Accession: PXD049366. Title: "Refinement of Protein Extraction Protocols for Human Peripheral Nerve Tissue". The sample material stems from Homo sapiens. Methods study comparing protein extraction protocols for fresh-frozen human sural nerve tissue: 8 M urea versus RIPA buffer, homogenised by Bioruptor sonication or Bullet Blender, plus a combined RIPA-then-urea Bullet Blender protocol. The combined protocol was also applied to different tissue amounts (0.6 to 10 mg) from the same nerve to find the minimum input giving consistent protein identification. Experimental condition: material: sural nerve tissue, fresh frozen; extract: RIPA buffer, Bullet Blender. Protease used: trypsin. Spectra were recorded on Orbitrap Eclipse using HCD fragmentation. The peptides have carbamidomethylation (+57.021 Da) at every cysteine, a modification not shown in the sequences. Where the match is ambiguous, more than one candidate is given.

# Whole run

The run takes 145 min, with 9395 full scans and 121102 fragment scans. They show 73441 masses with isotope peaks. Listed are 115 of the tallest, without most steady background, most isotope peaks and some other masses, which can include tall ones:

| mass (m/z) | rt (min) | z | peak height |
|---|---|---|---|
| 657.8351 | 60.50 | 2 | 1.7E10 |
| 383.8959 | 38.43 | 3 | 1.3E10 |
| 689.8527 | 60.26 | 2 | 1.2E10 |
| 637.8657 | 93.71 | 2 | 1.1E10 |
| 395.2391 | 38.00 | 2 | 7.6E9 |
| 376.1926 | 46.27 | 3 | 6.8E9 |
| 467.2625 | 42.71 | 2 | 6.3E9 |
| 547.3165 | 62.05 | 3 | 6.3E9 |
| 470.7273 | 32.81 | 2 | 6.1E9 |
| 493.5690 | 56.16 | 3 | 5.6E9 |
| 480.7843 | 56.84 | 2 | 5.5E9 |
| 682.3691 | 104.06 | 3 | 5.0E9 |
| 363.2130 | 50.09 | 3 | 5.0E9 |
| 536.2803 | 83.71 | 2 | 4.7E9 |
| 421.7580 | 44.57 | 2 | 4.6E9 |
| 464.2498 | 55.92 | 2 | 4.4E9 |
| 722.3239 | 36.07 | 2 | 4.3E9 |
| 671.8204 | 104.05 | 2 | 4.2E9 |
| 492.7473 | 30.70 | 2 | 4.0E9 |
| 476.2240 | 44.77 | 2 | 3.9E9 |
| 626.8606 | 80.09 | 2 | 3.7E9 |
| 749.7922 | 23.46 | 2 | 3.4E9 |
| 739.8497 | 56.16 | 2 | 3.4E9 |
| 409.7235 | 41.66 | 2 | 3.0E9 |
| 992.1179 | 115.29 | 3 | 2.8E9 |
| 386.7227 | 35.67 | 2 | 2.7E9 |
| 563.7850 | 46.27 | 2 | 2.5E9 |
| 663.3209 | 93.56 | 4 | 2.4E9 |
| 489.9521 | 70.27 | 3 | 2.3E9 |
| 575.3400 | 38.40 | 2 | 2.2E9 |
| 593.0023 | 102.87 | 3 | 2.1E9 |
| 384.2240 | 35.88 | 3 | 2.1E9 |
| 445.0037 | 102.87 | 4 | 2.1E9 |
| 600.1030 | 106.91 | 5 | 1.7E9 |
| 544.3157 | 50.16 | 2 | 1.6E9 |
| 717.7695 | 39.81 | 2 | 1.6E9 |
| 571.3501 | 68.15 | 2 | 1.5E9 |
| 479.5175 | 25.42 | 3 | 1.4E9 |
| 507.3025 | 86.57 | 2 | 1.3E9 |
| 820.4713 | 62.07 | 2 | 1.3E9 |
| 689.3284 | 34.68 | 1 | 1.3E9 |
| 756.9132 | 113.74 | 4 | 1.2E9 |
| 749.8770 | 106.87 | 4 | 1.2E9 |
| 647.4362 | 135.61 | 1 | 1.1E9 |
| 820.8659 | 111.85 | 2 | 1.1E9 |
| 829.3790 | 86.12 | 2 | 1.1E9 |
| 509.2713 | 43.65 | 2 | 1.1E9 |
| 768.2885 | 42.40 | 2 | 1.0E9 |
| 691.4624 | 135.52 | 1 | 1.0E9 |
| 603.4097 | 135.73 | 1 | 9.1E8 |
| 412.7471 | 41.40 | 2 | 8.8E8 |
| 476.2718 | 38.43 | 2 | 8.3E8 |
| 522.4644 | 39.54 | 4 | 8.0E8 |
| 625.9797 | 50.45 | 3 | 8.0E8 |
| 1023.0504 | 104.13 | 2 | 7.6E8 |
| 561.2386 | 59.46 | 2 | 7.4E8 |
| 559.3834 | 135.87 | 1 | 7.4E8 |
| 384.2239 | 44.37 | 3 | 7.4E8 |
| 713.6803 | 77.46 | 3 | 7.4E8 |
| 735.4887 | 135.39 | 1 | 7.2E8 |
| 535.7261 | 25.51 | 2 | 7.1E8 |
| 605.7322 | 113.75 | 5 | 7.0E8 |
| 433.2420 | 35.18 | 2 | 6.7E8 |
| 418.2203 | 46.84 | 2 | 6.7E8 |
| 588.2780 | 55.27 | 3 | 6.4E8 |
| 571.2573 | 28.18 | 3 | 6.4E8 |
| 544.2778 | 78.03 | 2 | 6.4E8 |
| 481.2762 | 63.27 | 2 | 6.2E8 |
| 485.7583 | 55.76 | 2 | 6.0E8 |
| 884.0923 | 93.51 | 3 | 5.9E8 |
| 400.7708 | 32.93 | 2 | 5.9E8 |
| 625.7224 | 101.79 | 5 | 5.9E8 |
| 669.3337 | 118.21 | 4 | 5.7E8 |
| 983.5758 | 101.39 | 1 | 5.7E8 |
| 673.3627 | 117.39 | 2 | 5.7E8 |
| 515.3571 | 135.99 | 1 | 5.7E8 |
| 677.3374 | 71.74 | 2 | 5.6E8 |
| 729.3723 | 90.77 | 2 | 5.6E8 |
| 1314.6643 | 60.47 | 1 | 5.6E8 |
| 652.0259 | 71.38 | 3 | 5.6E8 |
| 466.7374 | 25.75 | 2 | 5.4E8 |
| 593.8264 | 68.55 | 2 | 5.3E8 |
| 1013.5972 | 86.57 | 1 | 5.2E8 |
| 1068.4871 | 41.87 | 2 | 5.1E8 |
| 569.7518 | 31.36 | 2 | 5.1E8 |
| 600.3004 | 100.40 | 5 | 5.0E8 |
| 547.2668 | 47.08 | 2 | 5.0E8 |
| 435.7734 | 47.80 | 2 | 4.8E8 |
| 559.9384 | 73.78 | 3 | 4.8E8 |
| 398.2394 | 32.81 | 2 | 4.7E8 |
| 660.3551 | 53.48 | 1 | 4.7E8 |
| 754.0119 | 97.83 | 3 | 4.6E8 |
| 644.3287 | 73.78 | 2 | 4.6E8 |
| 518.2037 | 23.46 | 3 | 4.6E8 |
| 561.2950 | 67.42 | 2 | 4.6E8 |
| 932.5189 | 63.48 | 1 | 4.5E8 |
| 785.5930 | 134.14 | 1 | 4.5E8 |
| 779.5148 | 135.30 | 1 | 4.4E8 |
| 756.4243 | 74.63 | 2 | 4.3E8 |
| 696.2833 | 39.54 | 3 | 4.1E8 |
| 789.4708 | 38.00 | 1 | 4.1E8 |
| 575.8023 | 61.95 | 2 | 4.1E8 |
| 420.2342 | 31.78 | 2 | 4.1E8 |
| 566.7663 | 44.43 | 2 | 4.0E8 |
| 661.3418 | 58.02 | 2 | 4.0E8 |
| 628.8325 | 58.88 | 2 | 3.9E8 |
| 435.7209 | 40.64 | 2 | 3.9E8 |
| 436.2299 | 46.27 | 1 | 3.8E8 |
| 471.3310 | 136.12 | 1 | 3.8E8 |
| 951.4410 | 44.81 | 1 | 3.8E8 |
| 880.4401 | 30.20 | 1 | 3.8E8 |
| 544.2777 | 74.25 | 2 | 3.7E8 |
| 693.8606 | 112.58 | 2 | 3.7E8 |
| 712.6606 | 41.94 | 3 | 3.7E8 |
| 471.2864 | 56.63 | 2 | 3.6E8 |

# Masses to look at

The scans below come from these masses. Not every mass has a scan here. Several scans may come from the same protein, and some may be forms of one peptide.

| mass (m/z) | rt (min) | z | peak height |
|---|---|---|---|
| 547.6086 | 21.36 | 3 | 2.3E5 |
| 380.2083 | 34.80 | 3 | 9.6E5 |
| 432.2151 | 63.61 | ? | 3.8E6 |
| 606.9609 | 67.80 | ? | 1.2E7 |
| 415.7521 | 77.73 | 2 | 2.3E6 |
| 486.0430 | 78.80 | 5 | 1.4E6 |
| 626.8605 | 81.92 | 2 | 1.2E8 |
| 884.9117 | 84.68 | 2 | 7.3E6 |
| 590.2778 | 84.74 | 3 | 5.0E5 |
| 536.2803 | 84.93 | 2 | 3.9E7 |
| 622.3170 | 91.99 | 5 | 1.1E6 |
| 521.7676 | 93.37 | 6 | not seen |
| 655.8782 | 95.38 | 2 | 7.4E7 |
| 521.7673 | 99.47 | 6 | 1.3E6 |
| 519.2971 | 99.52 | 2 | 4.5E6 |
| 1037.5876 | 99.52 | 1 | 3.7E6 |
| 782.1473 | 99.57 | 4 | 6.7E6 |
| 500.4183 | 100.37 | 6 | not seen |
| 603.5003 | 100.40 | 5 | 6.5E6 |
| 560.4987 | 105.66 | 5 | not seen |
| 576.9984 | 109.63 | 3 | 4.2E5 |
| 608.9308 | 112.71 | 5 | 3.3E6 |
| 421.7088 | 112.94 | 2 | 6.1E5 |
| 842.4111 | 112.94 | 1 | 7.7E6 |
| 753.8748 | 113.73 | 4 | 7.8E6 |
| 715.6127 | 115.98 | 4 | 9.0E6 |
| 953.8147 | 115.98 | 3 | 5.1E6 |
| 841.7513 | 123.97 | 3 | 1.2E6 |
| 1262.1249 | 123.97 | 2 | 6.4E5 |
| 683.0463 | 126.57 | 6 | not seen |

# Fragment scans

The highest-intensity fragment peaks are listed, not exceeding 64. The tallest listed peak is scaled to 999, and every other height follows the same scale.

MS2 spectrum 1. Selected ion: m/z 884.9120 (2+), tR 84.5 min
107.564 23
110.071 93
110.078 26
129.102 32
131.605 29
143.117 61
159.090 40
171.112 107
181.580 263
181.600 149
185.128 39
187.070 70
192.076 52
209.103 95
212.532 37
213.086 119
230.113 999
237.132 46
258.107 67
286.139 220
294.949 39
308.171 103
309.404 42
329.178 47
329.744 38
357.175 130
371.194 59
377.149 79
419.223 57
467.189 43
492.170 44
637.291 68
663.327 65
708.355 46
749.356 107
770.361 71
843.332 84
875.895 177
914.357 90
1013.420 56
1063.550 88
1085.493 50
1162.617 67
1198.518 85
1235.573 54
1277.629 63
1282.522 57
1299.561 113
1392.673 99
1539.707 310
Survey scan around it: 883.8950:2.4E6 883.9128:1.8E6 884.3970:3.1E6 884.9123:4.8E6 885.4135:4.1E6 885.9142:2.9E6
Best hit: VADALTNAVAHVDDM(ox)PN, probability 99%
Assignments: 230.113 y(2), 377.149 y(3), 492.170 y(4), 843.332 y(7), 914.357 y(8), 1013.420 y(9), 1198.518 y(11), 1299.561 y(12), 171.112 b(2), 286.139 b(3), 357.175 b(4), 1063.550 b(11), 1162.617 b(12), 1277.629 b(13), 1392.673 b(14), 1539.707 b(15), 770.361 b(15)^2, 213.086 y(2)-17, 1282.522 y(12)-17, 143.117 a(2), 329.178 a(4), 875.895 prec-18^2, 185.128 int(AL), 187.070 int(AD), 209.103 int(AH), 237.132 int(HV), 258.107 int(ADA), 308.171 int(VAH), 371.194 int(ADAL), 467.189 int(HVDD), 110.071 Imm-H

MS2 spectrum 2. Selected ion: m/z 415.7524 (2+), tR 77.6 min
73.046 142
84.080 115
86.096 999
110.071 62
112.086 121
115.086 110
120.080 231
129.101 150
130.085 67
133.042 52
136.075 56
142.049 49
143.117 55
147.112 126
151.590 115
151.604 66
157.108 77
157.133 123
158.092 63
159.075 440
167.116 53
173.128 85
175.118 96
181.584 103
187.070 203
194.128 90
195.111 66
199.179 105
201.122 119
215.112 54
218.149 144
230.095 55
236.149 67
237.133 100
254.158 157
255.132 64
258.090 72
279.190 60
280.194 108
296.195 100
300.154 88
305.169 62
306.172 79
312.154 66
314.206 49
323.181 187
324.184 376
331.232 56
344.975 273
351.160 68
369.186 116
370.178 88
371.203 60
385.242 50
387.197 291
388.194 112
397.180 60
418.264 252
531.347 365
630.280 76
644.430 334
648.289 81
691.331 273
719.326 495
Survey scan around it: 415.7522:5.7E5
Best hit: DAISLAIK, probability 90%
Assignments: 147.112 y(1), 331.232 y(3), 531.347 y(5), 644.430 y(6), 187.070 b(2), 300.154 b(3), 129.101 y(1)-18, 130.085 y(1)-17, 314.206 y(3)-17, 159.075 a(2), 385.242 int(AISL), 84.080 Imm-K-17, 86.096 Imm-L/I

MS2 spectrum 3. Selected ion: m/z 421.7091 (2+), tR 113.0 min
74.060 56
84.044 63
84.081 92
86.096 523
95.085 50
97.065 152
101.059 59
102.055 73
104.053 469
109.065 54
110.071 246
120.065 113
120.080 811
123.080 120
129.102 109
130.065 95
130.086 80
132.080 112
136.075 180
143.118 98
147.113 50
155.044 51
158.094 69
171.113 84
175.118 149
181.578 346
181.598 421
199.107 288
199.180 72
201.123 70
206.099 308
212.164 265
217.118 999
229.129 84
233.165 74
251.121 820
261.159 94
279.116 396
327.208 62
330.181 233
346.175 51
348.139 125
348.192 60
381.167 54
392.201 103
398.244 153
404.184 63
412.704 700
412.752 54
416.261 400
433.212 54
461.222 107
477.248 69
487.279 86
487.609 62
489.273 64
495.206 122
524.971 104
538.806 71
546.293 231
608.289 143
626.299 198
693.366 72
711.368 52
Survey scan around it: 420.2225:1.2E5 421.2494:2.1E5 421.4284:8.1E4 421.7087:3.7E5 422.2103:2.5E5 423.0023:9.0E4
Best hit: MFLSFPT, probability 95%
Assignments: 120.065 y(1), 217.118 y(2), 711.368 y(6), 279.116 b(2), 392.201 b(3), 626.299 b(5), 102.055 y(1)-18, 199.107 y(2)-18, 346.175 y(3)-18, 433.212 y(4)-18, 546.293 y(5)-18, 693.366 y(6)-18, 461.222 b(4)-18, 608.289 b(5)-18, 251.121 a(2), 412.704 prec-18^2, 201.123 int(LS), 233.165 int(FL-28), 261.159 int(FL), 330.181 int(FLS-18), 348.192 int(FLS), 74.060 Imm-T, 86.096 Imm-L/I, 104.053 Imm-M, 120.080 Imm-F

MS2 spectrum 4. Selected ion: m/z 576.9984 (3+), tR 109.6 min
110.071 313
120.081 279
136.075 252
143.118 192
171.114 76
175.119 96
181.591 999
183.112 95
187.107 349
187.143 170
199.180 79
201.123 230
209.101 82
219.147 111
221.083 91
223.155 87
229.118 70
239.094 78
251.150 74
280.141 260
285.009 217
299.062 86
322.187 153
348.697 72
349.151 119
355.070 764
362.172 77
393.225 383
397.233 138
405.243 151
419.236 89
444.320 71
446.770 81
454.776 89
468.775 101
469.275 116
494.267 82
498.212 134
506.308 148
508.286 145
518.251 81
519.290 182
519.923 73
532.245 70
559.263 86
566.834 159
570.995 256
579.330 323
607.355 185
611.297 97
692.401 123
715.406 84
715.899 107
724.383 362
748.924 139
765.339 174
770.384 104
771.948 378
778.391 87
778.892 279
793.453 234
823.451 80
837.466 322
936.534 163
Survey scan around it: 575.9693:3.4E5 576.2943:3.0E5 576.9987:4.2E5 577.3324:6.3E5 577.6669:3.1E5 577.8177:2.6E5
Best hit: LLSHCLLVTLAAHLPA, probability 98%
Assignments: 187.107 y(2), 508.286 y(5), 579.330 y(6), 692.401 y(7), 793.453 y(8), 397.233 y(8)^2, 446.770 y(9)^2, 611.297 b(5), 724.383 b(6), 837.466 b(7), 419.236 b(7)^2, 936.534 b(8), 468.775 b(8)^2, 519.290 b(9)^2, 715.406 b(13)^2, 771.948 b(14)^2, 566.834 b(10)-18^2, 199.180 a(2), 570.995 prec-18^3, 280.141 int(AAH), 322.187 int(AHL), 393.225 int(LAAH), 498.212 int(LSHC), 110.071 Imm-H, 469.275 b(8)^2+i

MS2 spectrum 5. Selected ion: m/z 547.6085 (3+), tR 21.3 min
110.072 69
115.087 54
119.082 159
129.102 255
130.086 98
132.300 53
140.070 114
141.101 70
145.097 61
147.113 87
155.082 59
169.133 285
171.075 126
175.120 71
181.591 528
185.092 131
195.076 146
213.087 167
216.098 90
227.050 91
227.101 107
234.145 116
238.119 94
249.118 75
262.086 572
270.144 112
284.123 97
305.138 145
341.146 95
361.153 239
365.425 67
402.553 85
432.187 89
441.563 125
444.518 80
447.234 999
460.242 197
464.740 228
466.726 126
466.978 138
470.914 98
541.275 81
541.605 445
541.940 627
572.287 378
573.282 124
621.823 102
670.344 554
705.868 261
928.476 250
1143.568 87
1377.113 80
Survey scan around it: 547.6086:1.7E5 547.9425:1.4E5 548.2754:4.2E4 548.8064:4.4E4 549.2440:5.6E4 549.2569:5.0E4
Best hit: ETAPVSQPENKPESK, probability 99%
Assignments: 147.113 y(1), 234.145 y(2), 460.242 y(4), 928.476 y(8), 464.740 y(8)^2, 1143.568 y(10), 572.287 y(10)^2, 621.823 y(11)^2, 670.344 y(12)^2, 447.234 y(12)^3, 705.868 y(13)^2, 470.914 y(13)^3, 129.102 y(1)-18, 130.086 y(1)-17, 213.087 b(2)-18, 284.123 b(3)-18, 541.605 prec-18^3, 541.940 prec-17^3, 270.144 int(TAP), 341.146 int(PEN)

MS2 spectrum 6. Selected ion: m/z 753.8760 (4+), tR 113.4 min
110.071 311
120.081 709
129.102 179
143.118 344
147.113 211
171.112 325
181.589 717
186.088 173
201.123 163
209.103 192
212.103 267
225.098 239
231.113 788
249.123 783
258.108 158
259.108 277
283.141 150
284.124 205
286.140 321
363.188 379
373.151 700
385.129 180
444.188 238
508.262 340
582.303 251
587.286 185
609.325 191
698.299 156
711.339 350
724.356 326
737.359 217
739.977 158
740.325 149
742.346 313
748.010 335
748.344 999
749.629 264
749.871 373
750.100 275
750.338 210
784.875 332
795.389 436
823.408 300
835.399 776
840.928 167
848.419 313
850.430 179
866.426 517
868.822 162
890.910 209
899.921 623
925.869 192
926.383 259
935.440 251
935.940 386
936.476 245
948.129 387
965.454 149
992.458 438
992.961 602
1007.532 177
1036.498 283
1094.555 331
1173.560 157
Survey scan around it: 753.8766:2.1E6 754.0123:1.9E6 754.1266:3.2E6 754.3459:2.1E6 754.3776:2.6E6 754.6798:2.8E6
Best hit: VADALTNAVAHVDDMPNALSALSDLHAH(ox)K, probability 20%; VADALTNAVAHVDDMPNALSALSDLH(ox)AHK, probability 20%
Assignments under the best match: 147.113 y(1), 508.262 y(4), 823.408 y(7), 936.476 y(8), 1007.532 y(9), 1094.555 y(10), 848.419 y(24)^3, 948.129 y(27)^3, 171.112 b(2), 286.140 b(3), 129.102 y(1)-18, 283.141 y(2)-17, 143.118 a(2), 749.629 prec-17^4, 110.071 Imm-H

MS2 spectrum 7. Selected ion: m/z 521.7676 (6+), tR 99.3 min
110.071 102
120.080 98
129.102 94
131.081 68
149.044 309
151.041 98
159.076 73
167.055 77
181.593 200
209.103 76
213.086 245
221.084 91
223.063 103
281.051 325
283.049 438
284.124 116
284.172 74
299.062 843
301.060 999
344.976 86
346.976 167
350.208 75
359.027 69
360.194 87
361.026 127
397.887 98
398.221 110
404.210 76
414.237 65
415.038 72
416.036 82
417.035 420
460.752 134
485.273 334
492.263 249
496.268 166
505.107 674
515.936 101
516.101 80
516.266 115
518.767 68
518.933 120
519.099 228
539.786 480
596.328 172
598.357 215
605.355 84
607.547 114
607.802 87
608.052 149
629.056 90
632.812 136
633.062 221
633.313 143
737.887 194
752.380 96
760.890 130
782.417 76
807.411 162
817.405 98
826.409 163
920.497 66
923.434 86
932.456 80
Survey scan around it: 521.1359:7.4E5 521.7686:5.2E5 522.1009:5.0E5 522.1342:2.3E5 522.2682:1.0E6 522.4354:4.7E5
Best hit: KVADALTNAVAHVDDMPN(deam)ALSALSDLHAHK, probability 95%
Assignments: 284.172 y(2), 492.263 y(4), 605.355 y(5), 807.411 y(7), 404.210 y(7)^2, 920.497 y(8), 460.752 y(8)^2, 496.268 y(9)^2, 539.786 y(10)^2, 360.194 y(10)^3, 737.887 y(14)^2, 414.237 b(4), 485.273 b(5), 598.357 b(6), 350.208 b(7)^2, 596.328 b(12)^2, 397.887 b(12)^3, 760.890 b(15)^2, 826.409 b(16)^2, 932.456 b(18)^2, 129.102 y(1)-18, 398.221 b(8)-18^2, 752.380 b(15)-17^2, 817.405 b(16)-18^2, 518.767 prec-18^6, 518.933 prec-17^6, 284.124 int(PN(deam)A), 110.071 Imm-H, 519.099 prec-17^6+i

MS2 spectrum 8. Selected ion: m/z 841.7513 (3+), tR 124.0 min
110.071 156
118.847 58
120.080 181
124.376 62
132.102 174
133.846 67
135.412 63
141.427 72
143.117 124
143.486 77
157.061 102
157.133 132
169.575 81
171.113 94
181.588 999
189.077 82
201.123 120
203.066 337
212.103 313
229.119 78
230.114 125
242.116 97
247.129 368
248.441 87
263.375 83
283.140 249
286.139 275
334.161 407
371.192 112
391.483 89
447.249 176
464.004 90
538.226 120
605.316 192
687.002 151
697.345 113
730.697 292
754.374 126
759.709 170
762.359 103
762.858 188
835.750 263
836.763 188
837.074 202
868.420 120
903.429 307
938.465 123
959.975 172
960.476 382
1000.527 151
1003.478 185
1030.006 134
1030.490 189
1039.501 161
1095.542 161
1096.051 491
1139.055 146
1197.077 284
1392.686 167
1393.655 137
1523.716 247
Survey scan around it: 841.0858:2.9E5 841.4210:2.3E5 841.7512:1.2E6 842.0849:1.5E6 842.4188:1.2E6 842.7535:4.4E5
Compared with scan 1, this peptide measures about 754.42 Da heavier. Recurring here: that scan's b(2), b(3) and b(14).
Best hit: VADALTNAVAHVDDMPNALSALSDL, probability 90%
Assignments: 132.102 y(1), 247.129 y(2), 334.161 y(3), 447.249 y(4), 605.316 y(6), 1000.527 y(10), 171.113 b(2), 286.139 b(3), 1392.686 b(14), 1523.716 b(15), 762.359 b(15)^2, 903.429 b(18)^2, 959.975 b(19)^2, 1003.478 b(20)^2, 1095.542 b(22)^2, 1139.055 b(23)^2, 229.119 y(2)-18, 1030.006 b(21)-18^2, 1030.490 b(21)-17^2, 143.117 a(2), 835.750 prec-18^3, 283.140 int(PNA), 371.192 int(ADAL), 110.071 Imm-H, 762.858 b(15)^2+i, 960.476 b(19)^2+i

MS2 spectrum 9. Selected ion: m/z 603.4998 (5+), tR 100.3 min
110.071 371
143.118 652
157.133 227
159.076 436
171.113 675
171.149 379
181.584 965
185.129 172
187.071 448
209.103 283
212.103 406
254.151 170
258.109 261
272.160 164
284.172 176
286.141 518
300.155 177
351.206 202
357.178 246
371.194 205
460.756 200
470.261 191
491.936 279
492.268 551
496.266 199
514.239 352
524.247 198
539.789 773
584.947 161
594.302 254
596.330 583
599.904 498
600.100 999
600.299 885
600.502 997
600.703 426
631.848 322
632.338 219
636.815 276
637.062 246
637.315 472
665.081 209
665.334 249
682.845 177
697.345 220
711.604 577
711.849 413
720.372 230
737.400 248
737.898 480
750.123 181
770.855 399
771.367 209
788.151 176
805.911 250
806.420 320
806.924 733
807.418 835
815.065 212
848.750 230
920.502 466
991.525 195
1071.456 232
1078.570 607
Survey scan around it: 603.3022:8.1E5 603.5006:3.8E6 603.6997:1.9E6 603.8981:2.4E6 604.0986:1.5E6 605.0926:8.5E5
Relative to scan 7, the neutral mass is about 112.10 Da lighter. The peaks in common include scan 7's y(2), y(4), y(7), y(8), y(8)^2, y(9)^2 and y(10)^2.
Best hit: VADALTN(deam)AVAHVDDM(ox)PNALSALSDLHAHK, probability 75%; VADALTNAVAHVDDM(ox)PN(deam)ALSALSDLHAHK, probability 10%
Assignments under the best match: 284.172 y(2), 492.268 y(4), 720.372 y(6), 807.418 y(7), 920.502 y(8), 460.756 y(8)^2, 991.525 y(9), 496.266 y(9)^2, 1078.570 y(10), 539.789 y(10)^2, 596.330 y(11)^2, 631.848 y(12)^2, 737.400 y(14)^2, 491.936 y(14)^3, 815.065 y(23)^3, 848.750 y(24)^3, 171.113 b(2), 286.141 b(3), 357.178 b(4), 470.261 b(5), 697.345 b(14)^2, 770.855 b(15)^2, 143.118 a(2), 599.904 prec-18^5, 600.100 prec-17^5, 157.133 int(AL-28), 159.076 int(SA), 185.129 int(AL), 187.071 int(AD), 209.103 int(AH), 212.103 int(PN), 254.151 int(ALS-18), 258.109 int(ADA), 272.160 int(ALS), 300.155 int(DAL), 371.194 int(ADAL), 110.071 Imm-H, 600.299 prec-17^5+i, 600.502 prec-17^5+2i, 600.703 prec-17^5+3i

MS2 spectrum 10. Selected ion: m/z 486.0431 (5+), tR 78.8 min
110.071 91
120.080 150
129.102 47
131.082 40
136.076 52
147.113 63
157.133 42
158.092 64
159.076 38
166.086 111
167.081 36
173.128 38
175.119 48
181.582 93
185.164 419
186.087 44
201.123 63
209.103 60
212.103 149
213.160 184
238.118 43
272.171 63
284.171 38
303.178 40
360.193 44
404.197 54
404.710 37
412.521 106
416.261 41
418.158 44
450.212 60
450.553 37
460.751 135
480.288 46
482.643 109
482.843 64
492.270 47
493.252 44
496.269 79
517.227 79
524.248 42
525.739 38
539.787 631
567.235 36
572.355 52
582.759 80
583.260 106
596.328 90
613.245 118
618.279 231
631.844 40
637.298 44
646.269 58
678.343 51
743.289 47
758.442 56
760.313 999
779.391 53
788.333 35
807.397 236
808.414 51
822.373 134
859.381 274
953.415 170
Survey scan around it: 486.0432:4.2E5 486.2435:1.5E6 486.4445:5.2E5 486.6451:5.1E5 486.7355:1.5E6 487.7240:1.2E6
Compared with scan 7, this peptide measures about 699.38 Da lighter. Shared peaks include scan 7's y(2), y(4), y(8)^2, y(9)^2, y(10)^2 and y(10)^3. Shifted by that mass, divided by the ion's charge: scan 7's b(18)^2 to 582.759 (b(11)^2 here).
Best hit: NAVAHVDDMPNALSALSDLHAHK, probability 99%
Assignments: 147.113 y(1), 284.171 y(2), 492.270 y(4), 303.178 y(5)^2, 460.751 y(8)^2, 496.269 y(9)^2, 539.787 y(10)^2, 360.193 y(10)^3, 596.328 y(11)^2, 631.844 y(12)^2, 186.087 b(2), 493.252 b(5), 822.373 b(8), 953.415 b(9), 525.739 b(10)^2, 582.759 b(11)^2, 618.279 b(12)^2, 129.102 y(1)-18, 517.227 b(10)-17^2, 158.092 a(2), 482.643 prec-17^5, 110.071 Imm-H, 482.843 prec-17^5+i, 583.260 b(11)^2+i

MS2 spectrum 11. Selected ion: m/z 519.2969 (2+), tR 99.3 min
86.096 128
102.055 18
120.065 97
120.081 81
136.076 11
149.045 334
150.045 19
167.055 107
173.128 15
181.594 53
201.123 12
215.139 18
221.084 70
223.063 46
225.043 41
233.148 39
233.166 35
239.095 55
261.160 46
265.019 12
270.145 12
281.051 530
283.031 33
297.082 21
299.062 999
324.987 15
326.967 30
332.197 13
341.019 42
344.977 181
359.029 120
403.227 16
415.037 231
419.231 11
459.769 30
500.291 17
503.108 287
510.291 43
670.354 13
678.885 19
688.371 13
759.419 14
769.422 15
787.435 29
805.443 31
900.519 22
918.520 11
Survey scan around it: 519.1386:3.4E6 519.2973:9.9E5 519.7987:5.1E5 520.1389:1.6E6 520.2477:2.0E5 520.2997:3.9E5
Best hit: FLASVSTVLT, probability 90%
Assignments: 120.065 y(1), 233.148 y(2), 261.160 b(2), 332.197 b(3), 419.231 b(4), 805.443 b(8), 918.520 b(9), 102.055 y(1)-18, 215.139 y(2)-18, 759.419 y(8)-18, 500.291 b(5)-18, 688.371 b(7)-18, 787.435 b(8)-18, 900.519 b(9)-18, 233.166 a(2), 510.291 prec-18^2, 86.096 Imm-L/I, 120.081 Imm-F

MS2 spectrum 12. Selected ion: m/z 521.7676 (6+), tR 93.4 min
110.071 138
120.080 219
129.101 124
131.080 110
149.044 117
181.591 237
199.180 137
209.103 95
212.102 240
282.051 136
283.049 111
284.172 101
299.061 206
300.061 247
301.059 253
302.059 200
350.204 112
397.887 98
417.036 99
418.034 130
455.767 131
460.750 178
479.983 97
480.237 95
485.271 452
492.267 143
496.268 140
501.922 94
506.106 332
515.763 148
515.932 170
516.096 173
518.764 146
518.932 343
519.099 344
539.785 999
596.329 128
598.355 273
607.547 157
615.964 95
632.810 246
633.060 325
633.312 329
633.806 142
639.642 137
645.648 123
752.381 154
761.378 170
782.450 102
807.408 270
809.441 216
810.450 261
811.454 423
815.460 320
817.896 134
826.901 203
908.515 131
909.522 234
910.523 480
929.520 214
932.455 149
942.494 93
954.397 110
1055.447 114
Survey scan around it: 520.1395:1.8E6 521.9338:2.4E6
Same precursor as scan 7, but 6 min earlier. A modification may sit on another residue here, which would move the fragments between the two sites. Recurring here: that scan's b(7)^2, b(18)^2, y(2), y(4), y(7), y(8)^2, y(9)^2 and y(10)^2.
Best hit: KVADALTN(deam)AVAHVDDMPNALSALSDLHAHK, probability 80%
Assignments: 284.172 y(2), 492.267 y(4), 807.408 y(7), 460.750 y(8)^2, 496.268 y(9)^2, 539.785 y(10)^2, 596.329 y(11)^2, 397.887 y(11)^3, 485.271 b(5), 598.355 b(6), 350.204 b(7)^2, 761.378 b(15)^2, 826.901 b(16)^2, 932.455 b(18)^2, 645.648 b(19)^3, 129.101 y(1)-18, 752.381 b(15)-18^2, 817.896 b(16)-18^2, 518.764 prec-18^6, 518.932 prec-17^6, 110.071 Imm-H, 519.099 prec-17^6+i

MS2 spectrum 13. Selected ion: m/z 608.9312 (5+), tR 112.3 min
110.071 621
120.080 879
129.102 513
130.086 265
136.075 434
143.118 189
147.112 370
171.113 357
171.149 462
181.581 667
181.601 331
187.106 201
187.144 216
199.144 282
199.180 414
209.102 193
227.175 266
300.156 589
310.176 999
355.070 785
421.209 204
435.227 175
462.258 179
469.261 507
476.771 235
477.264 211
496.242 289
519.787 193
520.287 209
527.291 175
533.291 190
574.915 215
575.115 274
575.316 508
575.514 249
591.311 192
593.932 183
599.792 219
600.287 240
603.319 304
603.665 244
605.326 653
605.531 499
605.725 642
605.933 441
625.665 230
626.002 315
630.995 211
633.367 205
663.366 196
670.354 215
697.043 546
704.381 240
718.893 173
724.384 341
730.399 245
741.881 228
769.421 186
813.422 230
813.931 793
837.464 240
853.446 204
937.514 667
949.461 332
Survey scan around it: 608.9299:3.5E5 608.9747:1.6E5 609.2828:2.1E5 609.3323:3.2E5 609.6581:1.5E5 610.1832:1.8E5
Best hit: no peptide assigned

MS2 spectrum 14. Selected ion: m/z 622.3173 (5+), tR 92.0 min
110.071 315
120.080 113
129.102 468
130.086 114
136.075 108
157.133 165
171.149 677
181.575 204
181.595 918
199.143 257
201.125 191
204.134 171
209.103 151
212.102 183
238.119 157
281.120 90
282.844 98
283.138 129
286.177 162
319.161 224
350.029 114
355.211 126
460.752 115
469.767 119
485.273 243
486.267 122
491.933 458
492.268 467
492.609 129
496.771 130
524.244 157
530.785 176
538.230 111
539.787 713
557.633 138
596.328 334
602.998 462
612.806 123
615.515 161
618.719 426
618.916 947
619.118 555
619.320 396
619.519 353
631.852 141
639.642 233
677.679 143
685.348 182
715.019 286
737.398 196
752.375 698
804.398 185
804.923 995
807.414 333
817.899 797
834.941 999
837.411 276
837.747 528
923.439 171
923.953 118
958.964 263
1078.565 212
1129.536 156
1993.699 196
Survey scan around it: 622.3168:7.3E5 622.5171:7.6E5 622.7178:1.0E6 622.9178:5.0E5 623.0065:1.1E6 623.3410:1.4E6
Best hit: KVADALTN(-nh3)AVAHVDDMPNALSALSDLHAHK, probability 35%
Assignments: 355.211 y(3), 492.268 y(4), 807.414 y(7), 460.752 y(8)^2, 1078.565 y(10), 539.787 y(10)^2, 596.328 y(11)^2, 631.852 y(12)^2, 737.398 y(14)^2, 491.933 y(14)^3, 837.411 y(24)^3, 485.273 b(5), 752.375 b(15)^2, 817.899 b(16)^2, 923.439 b(18)^2, 958.964 b(19)^2, 639.642 b(19)^3, 129.102 y(1)-18, 130.086 y(1)-17, 530.785 y(10)-18^2, 618.719 prec-18^5, 618.916 prec-17^5, 201.125 int(LS), 209.103 int(AH), 212.102 int(PN), 286.177 int(ALT), 110.071 Imm-H, 619.118 prec-17^5+i, 619.320 prec-17^5+2i, 619.519 prec-17^5+3i, 837.747 y(24)^3+i

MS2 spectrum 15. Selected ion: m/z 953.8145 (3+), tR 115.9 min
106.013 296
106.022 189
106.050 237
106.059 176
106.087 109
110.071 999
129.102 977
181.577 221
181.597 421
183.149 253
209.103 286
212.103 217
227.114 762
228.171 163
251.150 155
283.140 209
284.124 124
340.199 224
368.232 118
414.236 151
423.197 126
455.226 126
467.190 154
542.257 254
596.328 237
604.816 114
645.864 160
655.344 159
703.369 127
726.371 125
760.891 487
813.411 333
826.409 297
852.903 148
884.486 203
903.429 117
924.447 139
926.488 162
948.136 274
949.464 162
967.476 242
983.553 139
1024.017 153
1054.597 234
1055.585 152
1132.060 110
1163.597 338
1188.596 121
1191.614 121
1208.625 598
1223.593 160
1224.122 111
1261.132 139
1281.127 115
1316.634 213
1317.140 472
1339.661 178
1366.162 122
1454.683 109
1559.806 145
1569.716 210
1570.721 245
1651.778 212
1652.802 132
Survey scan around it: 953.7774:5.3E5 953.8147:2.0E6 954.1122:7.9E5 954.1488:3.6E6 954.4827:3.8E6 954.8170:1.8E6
Compared with scan 7, this peptide measures about 266.14 Da lighter. The peaks in common include that scan's b(4), b(12)^2, b(15)^2 and b(16)^2. Shifted by that mass, divided by the ion's charge: scan 7's y(14)^2 to 604.816 (y(12)^2 here).
Best hit: KVADALTNAVAHVDDMPNALSALSDLHA, probability 99%
Assignments: 227.114 y(2), 340.199 y(3), 455.226 y(4), 542.257 y(5), 655.344 y(6), 726.371 y(7), 813.411 y(8), 926.488 y(9), 1208.625 y(12), 604.816 y(12)^2, 1339.661 y(13), 1454.683 y(14), 1569.716 y(15), 903.429 y(17)^2, 1223.593 y(24)^2, 1281.127 y(25)^2, 1316.634 y(26)^2, 1366.162 y(27)^2, 228.171 b(2), 414.236 b(4), 884.486 b(9), 983.553 b(10), 1054.597 b(11), 596.328 b(12)^2, 645.864 b(13)^2, 703.369 b(14)^2, 760.891 b(15)^2, 1651.778 b(16), 826.409 b(16)^2, 967.476 b(19)^2, 1024.017 b(20)^2, 1317.140 b(26)^2, 209.103 y(2)-18, 1191.614 y(12)-17, 948.136 prec-17^3, 212.103 int(PN), 251.150 int(LH), 283.140 int(PNA), 423.197 int(AHVD), 467.190 int(HVDD), 110.071 Imm-H, 1570.721 y(15)+i

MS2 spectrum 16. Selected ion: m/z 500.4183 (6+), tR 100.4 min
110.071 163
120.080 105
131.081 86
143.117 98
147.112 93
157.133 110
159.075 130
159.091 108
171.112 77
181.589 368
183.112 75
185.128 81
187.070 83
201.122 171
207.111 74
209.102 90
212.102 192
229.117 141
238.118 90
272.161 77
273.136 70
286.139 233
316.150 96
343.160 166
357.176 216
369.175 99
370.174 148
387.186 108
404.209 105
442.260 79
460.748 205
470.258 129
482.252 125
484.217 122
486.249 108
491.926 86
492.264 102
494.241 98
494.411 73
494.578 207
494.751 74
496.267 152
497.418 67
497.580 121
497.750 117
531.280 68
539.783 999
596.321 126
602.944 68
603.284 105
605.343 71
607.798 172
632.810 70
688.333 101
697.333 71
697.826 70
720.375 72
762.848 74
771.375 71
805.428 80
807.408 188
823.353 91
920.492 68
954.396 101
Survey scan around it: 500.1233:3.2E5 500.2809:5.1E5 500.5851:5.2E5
Relative to scan 7, this peptide measures about 128.10 Da lighter. Shared peaks include scan 7's y(4), y(5), y(7), y(7)^2, y(8), y(8)^2, y(9)^2 and y(10)^2. Moved by the same mass: that scan's b(4) to 286.139 (b(3) here), b(5) to 357.176 (b(4) here), b(6) to 470.258 (b(5) here).
Best hit: VADALTN(deam)AVAHVDDMPNALSALSDLHAHK, probability 80%; VADALTNAVAHVDDMPN(deam)ALSALSDLHAHK, probability 5%
Assignments under the best match: 147.112 y(1), 492.264 y(4), 605.343 y(5), 720.375 y(6), 807.408 y(7), 404.209 y(7)^2, 920.492 y(8), 460.748 y(8)^2, 496.267 y(9)^2, 539.783 y(10)^2, 596.321 y(11)^2, 491.926 y(14)^3, 771.375 y(22)^3, 171.112 b(2), 286.139 b(3), 357.176 b(4), 470.258 b(5), 697.333 b(14)^2, 762.848 b(15)^2, 688.333 b(14)-18^2, 143.117 a(2), 442.260 a(5), 497.418 prec-18^6, 497.580 prec-17^6, 131.081 int(SA-28), 157.133 int(AL-28), 159.075 int(SA), 183.112 int(LS-18), 185.128 int(AL), 187.070 int(AD), 201.122 int(LS), 209.102 int(AH), 212.102 int(PN), 229.117 int(DL), 272.161 int(ALS), 316.150 int(LSD), 387.186 int(TN(deam)AV), 110.071 Imm-H, 497.750 prec-17^6+i

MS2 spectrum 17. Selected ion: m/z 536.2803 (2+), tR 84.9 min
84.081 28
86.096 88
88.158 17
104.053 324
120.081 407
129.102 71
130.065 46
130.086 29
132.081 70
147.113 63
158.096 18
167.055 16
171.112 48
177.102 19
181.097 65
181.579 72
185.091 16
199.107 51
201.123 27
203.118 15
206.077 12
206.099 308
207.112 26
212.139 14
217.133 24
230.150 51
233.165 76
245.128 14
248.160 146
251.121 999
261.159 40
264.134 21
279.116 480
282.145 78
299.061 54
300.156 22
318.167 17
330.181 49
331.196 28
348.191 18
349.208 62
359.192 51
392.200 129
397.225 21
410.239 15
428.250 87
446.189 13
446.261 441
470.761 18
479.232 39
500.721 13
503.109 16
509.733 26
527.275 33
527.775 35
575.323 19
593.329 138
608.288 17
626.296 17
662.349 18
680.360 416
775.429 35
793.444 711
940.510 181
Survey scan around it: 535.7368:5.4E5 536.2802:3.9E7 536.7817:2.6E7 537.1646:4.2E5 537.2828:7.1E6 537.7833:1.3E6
Against scan 3, this peptide measures about 229.14 Da heavier. Shared peaks include scan 3's b(2), b(3) and b(5). Moved by the same mass: scan 3's y(1) to 349.208 (y(3) here), y(2) to 446.261 (y(4) here), y(6) to 940.510 (y(8) here).
Best hit: MFLSFPTTK, probability 99%
Assignments: 147.113 y(1), 248.160 y(2), 349.208 y(3), 446.261 y(4), 593.329 y(5), 680.360 y(6), 793.444 y(7), 397.225 y(7)^2, 940.510 y(8), 470.761 y(8)^2, 279.116 b(2), 392.200 b(3), 479.232 b(4), 626.296 b(5), 129.102 y(1)-18, 130.086 y(1)-17, 230.150 y(2)-18, 331.196 y(3)-18, 428.250 y(4)-18, 575.323 y(5)-18, 662.349 y(6)-18, 775.429 y(7)-18, 608.288 b(5)-18, 251.121 a(2), 527.275 prec-18^2, 171.112 int(PT-28), 181.097 int(PT-18), 199.107 int(PT), 201.123 int(LS), 217.133 int(FP-28), 233.165 int(FL-28), 245.128 int(FP), 261.159 int(FL), 282.145 int(PTT-18), 300.156 int(PTT), 330.181 int(FLS-18), 348.191 int(FLS), 84.081 Imm-K-17, 86.096 Imm-L/I, 104.053 Imm-M, 120.081 Imm-F, 527.775 prec-18^2+i

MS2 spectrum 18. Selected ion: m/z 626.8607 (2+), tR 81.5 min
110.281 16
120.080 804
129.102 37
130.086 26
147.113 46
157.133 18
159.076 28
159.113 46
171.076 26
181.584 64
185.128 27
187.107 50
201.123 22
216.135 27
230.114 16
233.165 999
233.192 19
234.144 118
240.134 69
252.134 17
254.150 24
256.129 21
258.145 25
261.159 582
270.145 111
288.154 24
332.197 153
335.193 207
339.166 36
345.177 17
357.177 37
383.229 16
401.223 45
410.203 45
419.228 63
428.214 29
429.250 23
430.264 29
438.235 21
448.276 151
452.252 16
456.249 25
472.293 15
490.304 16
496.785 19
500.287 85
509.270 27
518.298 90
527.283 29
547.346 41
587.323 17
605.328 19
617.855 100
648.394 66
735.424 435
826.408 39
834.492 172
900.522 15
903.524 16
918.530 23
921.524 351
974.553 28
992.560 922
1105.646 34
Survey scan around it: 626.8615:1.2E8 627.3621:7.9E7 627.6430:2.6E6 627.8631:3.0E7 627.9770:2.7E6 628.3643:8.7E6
Relative to scan 11, this peptide measures about 215.13 Da heavier. Recurring here: that scan's b(2), b(3), b(4) and b(9). Moved by the same mass: scan 11's y(1) to 335.193 (y(3) here), y(2) to 448.276 (y(4) here).
Best hit: FLASVSTVLTSK, probability 99%
Assignments: 147.113 y(1), 234.144 y(2), 335.193 y(3), 448.276 y(4), 547.346 y(5), 648.394 y(6), 735.424 y(7), 834.492 y(8), 921.524 y(9), 992.560 y(10), 496.785 y(10)^2, 1105.646 y(11), 261.159 b(2), 332.197 b(3), 419.228 b(4), 518.298 b(5), 605.328 b(6), 918.530 b(9), 129.102 y(1)-18, 130.086 y(1)-17, 216.135 y(2)-18, 430.264 y(4)-18, 974.553 y(10)-18, 401.223 b(4)-18, 500.287 b(5)-18, 587.323 b(6)-18, 900.522 b(9)-18, 233.165 a(2), 490.304 a(5), 617.855 prec-18^2, 157.133 int(LA-28), 159.076 int(AS), 159.113 int(SV-28), 185.128 int(LA), 187.107 int(SV), 201.123 int(TV), 240.134 int(ASV-18), 258.145 int(ASV), 270.145 int(VST-18), 288.154 int(VST), 345.177 int(ASVS), 120.080 Imm-F

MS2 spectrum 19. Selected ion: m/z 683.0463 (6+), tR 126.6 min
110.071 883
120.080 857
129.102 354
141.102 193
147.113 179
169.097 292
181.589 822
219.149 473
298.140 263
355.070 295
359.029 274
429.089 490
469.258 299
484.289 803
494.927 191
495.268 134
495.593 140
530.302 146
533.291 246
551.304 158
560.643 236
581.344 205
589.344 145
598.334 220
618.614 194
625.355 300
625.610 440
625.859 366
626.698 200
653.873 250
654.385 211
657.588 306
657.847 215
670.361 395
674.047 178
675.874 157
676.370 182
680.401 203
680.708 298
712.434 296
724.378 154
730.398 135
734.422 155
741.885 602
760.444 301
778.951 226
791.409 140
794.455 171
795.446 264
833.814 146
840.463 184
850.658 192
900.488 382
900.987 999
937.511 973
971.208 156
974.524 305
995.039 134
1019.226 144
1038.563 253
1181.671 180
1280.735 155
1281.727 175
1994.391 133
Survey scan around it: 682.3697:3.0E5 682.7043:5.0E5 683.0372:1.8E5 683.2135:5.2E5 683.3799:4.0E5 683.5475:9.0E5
Best hit: LRVDPVNFKLLSHCLLVTLAAHLPAEFTPAVHASLDK, probability 90%
Assignments: 147.113 y(1), 533.291 y(5), 670.361 y(6), 840.463 y(8), 937.511 y(9), 469.258 y(9)^2, 1038.563 y(10), 657.847 y(12)^2, 741.885 y(14)^2, 494.927 y(14)^3, 484.289 b(4), 581.344 b(5), 680.401 b(6), 794.455 b(7), 760.444 b(13)^2, 560.643 b(14)^3, 598.334 b(15)^3, 1019.226 b(27)^3, 129.102 y(1)-18, 298.140 int(PAE), 110.071 Imm-H, 120.080 Imm-F

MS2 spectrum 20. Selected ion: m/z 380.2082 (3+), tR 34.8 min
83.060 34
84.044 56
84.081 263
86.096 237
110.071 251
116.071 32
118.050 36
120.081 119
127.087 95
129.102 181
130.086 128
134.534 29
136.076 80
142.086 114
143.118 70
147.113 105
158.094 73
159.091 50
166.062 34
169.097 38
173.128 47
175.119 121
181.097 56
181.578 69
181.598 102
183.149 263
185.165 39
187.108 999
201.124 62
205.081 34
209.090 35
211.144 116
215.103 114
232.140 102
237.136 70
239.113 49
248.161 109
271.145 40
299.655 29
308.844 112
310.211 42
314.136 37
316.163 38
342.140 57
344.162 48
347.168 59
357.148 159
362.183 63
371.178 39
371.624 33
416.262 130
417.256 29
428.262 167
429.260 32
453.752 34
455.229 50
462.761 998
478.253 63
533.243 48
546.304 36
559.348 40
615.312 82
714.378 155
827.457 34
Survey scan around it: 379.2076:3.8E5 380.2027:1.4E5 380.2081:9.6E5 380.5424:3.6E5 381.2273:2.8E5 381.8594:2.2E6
Best hit: DVPIVHTETK, probability 99%
Assignments: 147.113 y(1), 248.161 y(2), 478.253 y(4), 615.312 y(5), 714.378 y(6), 827.457 y(7), 462.761 y(8)^2, 308.844 y(8)^3, 215.103 b(2), 129.102 y(1)-18, 130.086 y(1)-17, 116.071 y(2)-17^2, 453.752 y(8)-18^2, 187.108 a(2), 183.149 int(PI-28), 211.144 int(PI), 237.136 int(VH), 239.113 int(HT), 310.211 int(VPI), 84.044 Imm-E-18, 84.081 Imm-K-17, 86.096 Imm-L/I, 110.071 Imm-H

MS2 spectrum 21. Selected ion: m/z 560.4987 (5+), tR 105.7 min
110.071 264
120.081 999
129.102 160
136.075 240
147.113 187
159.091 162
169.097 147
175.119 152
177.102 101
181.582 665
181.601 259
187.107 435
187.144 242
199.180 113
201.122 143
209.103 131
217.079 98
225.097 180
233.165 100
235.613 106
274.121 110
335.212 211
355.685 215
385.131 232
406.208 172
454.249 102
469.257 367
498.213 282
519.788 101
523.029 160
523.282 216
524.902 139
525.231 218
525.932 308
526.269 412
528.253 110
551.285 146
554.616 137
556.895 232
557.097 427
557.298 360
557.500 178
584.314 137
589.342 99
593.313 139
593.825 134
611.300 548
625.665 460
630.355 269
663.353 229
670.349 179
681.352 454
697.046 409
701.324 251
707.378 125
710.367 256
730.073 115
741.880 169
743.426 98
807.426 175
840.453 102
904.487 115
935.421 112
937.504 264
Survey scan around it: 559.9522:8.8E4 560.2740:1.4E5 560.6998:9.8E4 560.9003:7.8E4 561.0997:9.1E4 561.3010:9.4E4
Against scan 19, this peptide measures about 1294.78 Da lighter. The peaks in common include scan 19's y(1), y(6), y(8), y(9), y(9)^2 and y(14)^2.
Best hit: SHCLLVTLAAHLPAEFTPAVHASLDK, probability 99%
Assignments: 147.113 y(1), 670.349 y(6), 840.453 y(8), 937.504 y(9), 469.257 y(9)^2, 519.788 y(10)^2, 593.313 y(11)^2, 741.880 y(14)^2, 625.665 y(18)^3, 663.353 y(19)^3, 697.046 y(20)^3, 730.073 y(21)^3, 904.487 y(25)^3, 225.097 b(2), 385.131 b(3), 498.213 b(4), 611.300 b(5), 710.367 b(6), 355.685 b(6)^2, 406.208 b(7)^2, 707.378 b(13)^2, 807.426 b(15)^2, 129.102 y(1)-18, 584.314 y(11)-18^2, 556.895 prec-18^5, 557.097 prec-17^5, 169.097 int(PA), 201.122 int(VT), 209.103 int(AH), 274.121 int(CL), 110.071 Imm-H, 120.081 Imm-F, 557.298 prec-17^5+i, 557.500 prec-17^5+2i

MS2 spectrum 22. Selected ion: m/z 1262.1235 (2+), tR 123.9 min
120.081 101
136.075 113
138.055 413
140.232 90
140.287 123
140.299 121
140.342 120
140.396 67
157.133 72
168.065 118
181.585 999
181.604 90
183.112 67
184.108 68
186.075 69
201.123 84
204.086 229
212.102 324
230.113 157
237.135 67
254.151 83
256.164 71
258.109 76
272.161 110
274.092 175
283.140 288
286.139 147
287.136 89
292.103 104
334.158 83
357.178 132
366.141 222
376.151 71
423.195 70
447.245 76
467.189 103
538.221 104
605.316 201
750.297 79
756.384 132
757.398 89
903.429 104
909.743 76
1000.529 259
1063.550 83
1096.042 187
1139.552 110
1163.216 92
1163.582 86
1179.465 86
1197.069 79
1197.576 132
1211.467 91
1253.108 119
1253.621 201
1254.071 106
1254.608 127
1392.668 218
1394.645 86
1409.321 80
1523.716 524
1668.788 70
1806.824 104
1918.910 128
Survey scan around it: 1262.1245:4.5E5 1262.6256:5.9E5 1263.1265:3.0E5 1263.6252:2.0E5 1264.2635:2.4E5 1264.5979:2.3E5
The same neutral mass as scan 8, at another charge and at about the same time. Shared peaks include scan 8's b(3), b(14), b(15), b(18)^2, y(3), y(4), y(6) and y(10).
Best hit: VADALTNAVAHVDDMPNALSALSDL, probability 90%
Assignments: 334.158 y(3), 447.245 y(4), 605.316 y(6), 1000.529 y(10), 1668.788 y(16), 286.139 b(3), 357.178 b(4), 756.384 b(8), 1063.550 b(11), 1392.668 b(14), 1523.716 b(15), 903.429 b(18)^2, 1918.910 b(19), 1253.108 prec-18^2, 1253.621 prec-17^2, 254.151 int(ALS-18), 258.109 int(ADA), 272.161 int(ALS), 283.140 int(PNA), 287.136 int(TNA), 423.195 int(AHVD), 467.189 int(HVDD)

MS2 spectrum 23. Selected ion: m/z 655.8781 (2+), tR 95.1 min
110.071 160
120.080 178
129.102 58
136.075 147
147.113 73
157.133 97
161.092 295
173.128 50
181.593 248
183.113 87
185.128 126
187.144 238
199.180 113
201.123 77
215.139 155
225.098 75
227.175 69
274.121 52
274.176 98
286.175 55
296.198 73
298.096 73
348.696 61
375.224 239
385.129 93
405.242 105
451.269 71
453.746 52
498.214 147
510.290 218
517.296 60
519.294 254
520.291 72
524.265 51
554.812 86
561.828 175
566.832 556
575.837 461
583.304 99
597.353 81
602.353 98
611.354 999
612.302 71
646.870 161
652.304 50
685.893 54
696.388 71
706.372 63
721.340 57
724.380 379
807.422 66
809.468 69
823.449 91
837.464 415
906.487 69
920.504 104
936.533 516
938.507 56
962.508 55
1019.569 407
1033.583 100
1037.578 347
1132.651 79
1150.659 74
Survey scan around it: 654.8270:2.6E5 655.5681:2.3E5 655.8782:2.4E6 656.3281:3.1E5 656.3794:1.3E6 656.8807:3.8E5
Compared with scan 4, the neutral mass is about 418.23 Da lighter. The peaks in common include scan 4's b(6), b(7), b(8) and b(9)^2. Shifted by that mass: scan 4's y(7) to 274.176 (y(3) here), y(8) to 375.224 (y(4) here).
Best hit: LLSHCLLVTLAA, probability 99%
Assignments: 161.092 y(2), 274.176 y(3), 375.224 y(4), 227.175 b(2), 451.269 b(4), 724.380 b(6), 837.464 b(7), 936.533 b(8), 1037.578 b(9), 519.294 b(9)^2, 1150.659 b(10), 575.837 b(10)^2, 611.354 b(11)^2, 296.198 b(3)-18, 706.372 b(6)-18, 1019.569 b(9)-18, 510.290 b(9)-18^2, 1132.651 b(10)-18, 566.832 b(10)-18^2, 602.353 b(11)-18^2, 199.180 a(2), 696.388 a(6), 809.468 a(7), 646.870 prec-18^2, 157.133 int(LA-28), 173.128 int(LS-28), 183.113 int(LS-18), 185.128 int(LA), 187.144 int(TL-28), 201.123 int(LS), 215.139 int(TL), 225.098 int(SH), 274.121 int(CL), 286.175 int(TLA), 298.096 int(HC), 385.129 int(SHC), 498.214 int(LSHC), 524.265 int(HCLL), 110.071 Imm-H

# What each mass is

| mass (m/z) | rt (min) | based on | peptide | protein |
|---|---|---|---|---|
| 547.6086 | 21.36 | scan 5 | ETAPVSQPENKPESK | BAG3 |
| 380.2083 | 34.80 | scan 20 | DVPIVHTETK | EPB41 |
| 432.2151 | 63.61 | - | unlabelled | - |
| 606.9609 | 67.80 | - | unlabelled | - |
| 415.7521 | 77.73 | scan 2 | DAISLAIK | APBA1 |
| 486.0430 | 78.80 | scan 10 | NAVAHVDDMPNALSALSDLHAHK | HBA1 (or a close relative) |
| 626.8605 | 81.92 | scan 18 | FLASVSTVLTSK | HBA1 (or a close relative) |
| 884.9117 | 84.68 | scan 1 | VADALTNAVAHVDDM(ox)PN | HBA1 (or a close relative) |
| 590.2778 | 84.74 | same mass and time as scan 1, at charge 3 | VADALTNAVAHVDDM(ox)PN | HBA1 (or a close relative) |
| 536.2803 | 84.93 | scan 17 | MFLSFPTTK | HBA1 (or a close relative) |
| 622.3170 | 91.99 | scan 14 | KVADALTN(-nh3)AVAHVDDMPNALSALSDLHAHK (only a guess) | HBA1 (or a close relative), if the peptide is right |
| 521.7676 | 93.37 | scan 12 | KVADALTN(deam)AVAHVDDMPNALSALSDLHAHK (uncertain) | HBA1 (or a close relative), if the peptide is right |
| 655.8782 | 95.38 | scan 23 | LLSHCLLVTLAA | HBA1 (or a close relative) |
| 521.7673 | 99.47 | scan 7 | KVADALTNAVAHVDDMPN(deam)ALSALSDLHAHK | HBA1 (or a close relative) |
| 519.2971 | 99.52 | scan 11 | FLASVSTVLT | HBA1 (or a close relative) |
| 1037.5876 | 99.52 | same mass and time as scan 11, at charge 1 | FLASVSTVLT | HBA1 (or a close relative) |
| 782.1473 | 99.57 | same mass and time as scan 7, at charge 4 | KVADALTNAVAHVDDMPN(deam)ALSALSDLHAHK | HBA1 (or a close relative) |
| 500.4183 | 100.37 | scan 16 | VADALTN(deam)AVAHVDDMPNALSALSDLHAHK (site uncertain) | HBA1 (or a close relative) |
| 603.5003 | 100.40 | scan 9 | VADALTN(deam)AVAHVDDM(ox)PNALSALSDLHAHK (site uncertain) | HBA1 (or a close relative) |
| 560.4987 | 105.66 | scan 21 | SHCLLVTLAAHLPAEFTPAVHASLDK | HBA1 (or a close relative) |
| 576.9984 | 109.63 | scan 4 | LLSHCLLVTLAAHLPA | HBA1 (or a close relative) |
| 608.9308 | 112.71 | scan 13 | unlabelled | - |
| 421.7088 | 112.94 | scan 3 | MFLSFPT | HBA1 (or a close relative) |
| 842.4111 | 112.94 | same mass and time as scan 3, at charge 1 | MFLSFPT | HBA1 (or a close relative) |
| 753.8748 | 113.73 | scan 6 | VADALTNAVAHVDDMPNALSALSDLHAH(ox)K (only a guess) | HBA1 (or a close relative), if the peptide is right |
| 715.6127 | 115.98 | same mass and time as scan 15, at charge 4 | KVADALTNAVAHVDDMPNALSALSDLHA | HBA1 (or a close relative) |
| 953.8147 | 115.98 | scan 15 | KVADALTNAVAHVDDMPNALSALSDLHA | HBA1 (or a close relative) |
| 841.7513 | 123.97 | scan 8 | VADALTNAVAHVDDMPNALSALSDL | HBA1 (or a close relative) |
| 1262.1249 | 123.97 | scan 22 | VADALTNAVAHVDDMPNALSALSDL | HBA1 (or a close relative) |
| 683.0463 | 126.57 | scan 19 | LRVDPVNFKLLSHCLLVTLAAHLPAEFTPAVHASLDK | HBA1 (or a close relative) |

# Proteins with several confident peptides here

- Scans 1, 3, 4, 7, 8, 9, 10, 11, 15, 16, 17, 18, 19, 21, 22 and 23: 14 peptides of Hemoglobin subunit alpha (HBA1, P69905). These scans cover residues 33-41 and 62-140 of its 142 residues. 1 of the peptides could also come from a close relative. Scans 6, 12 and 14 may belong here too.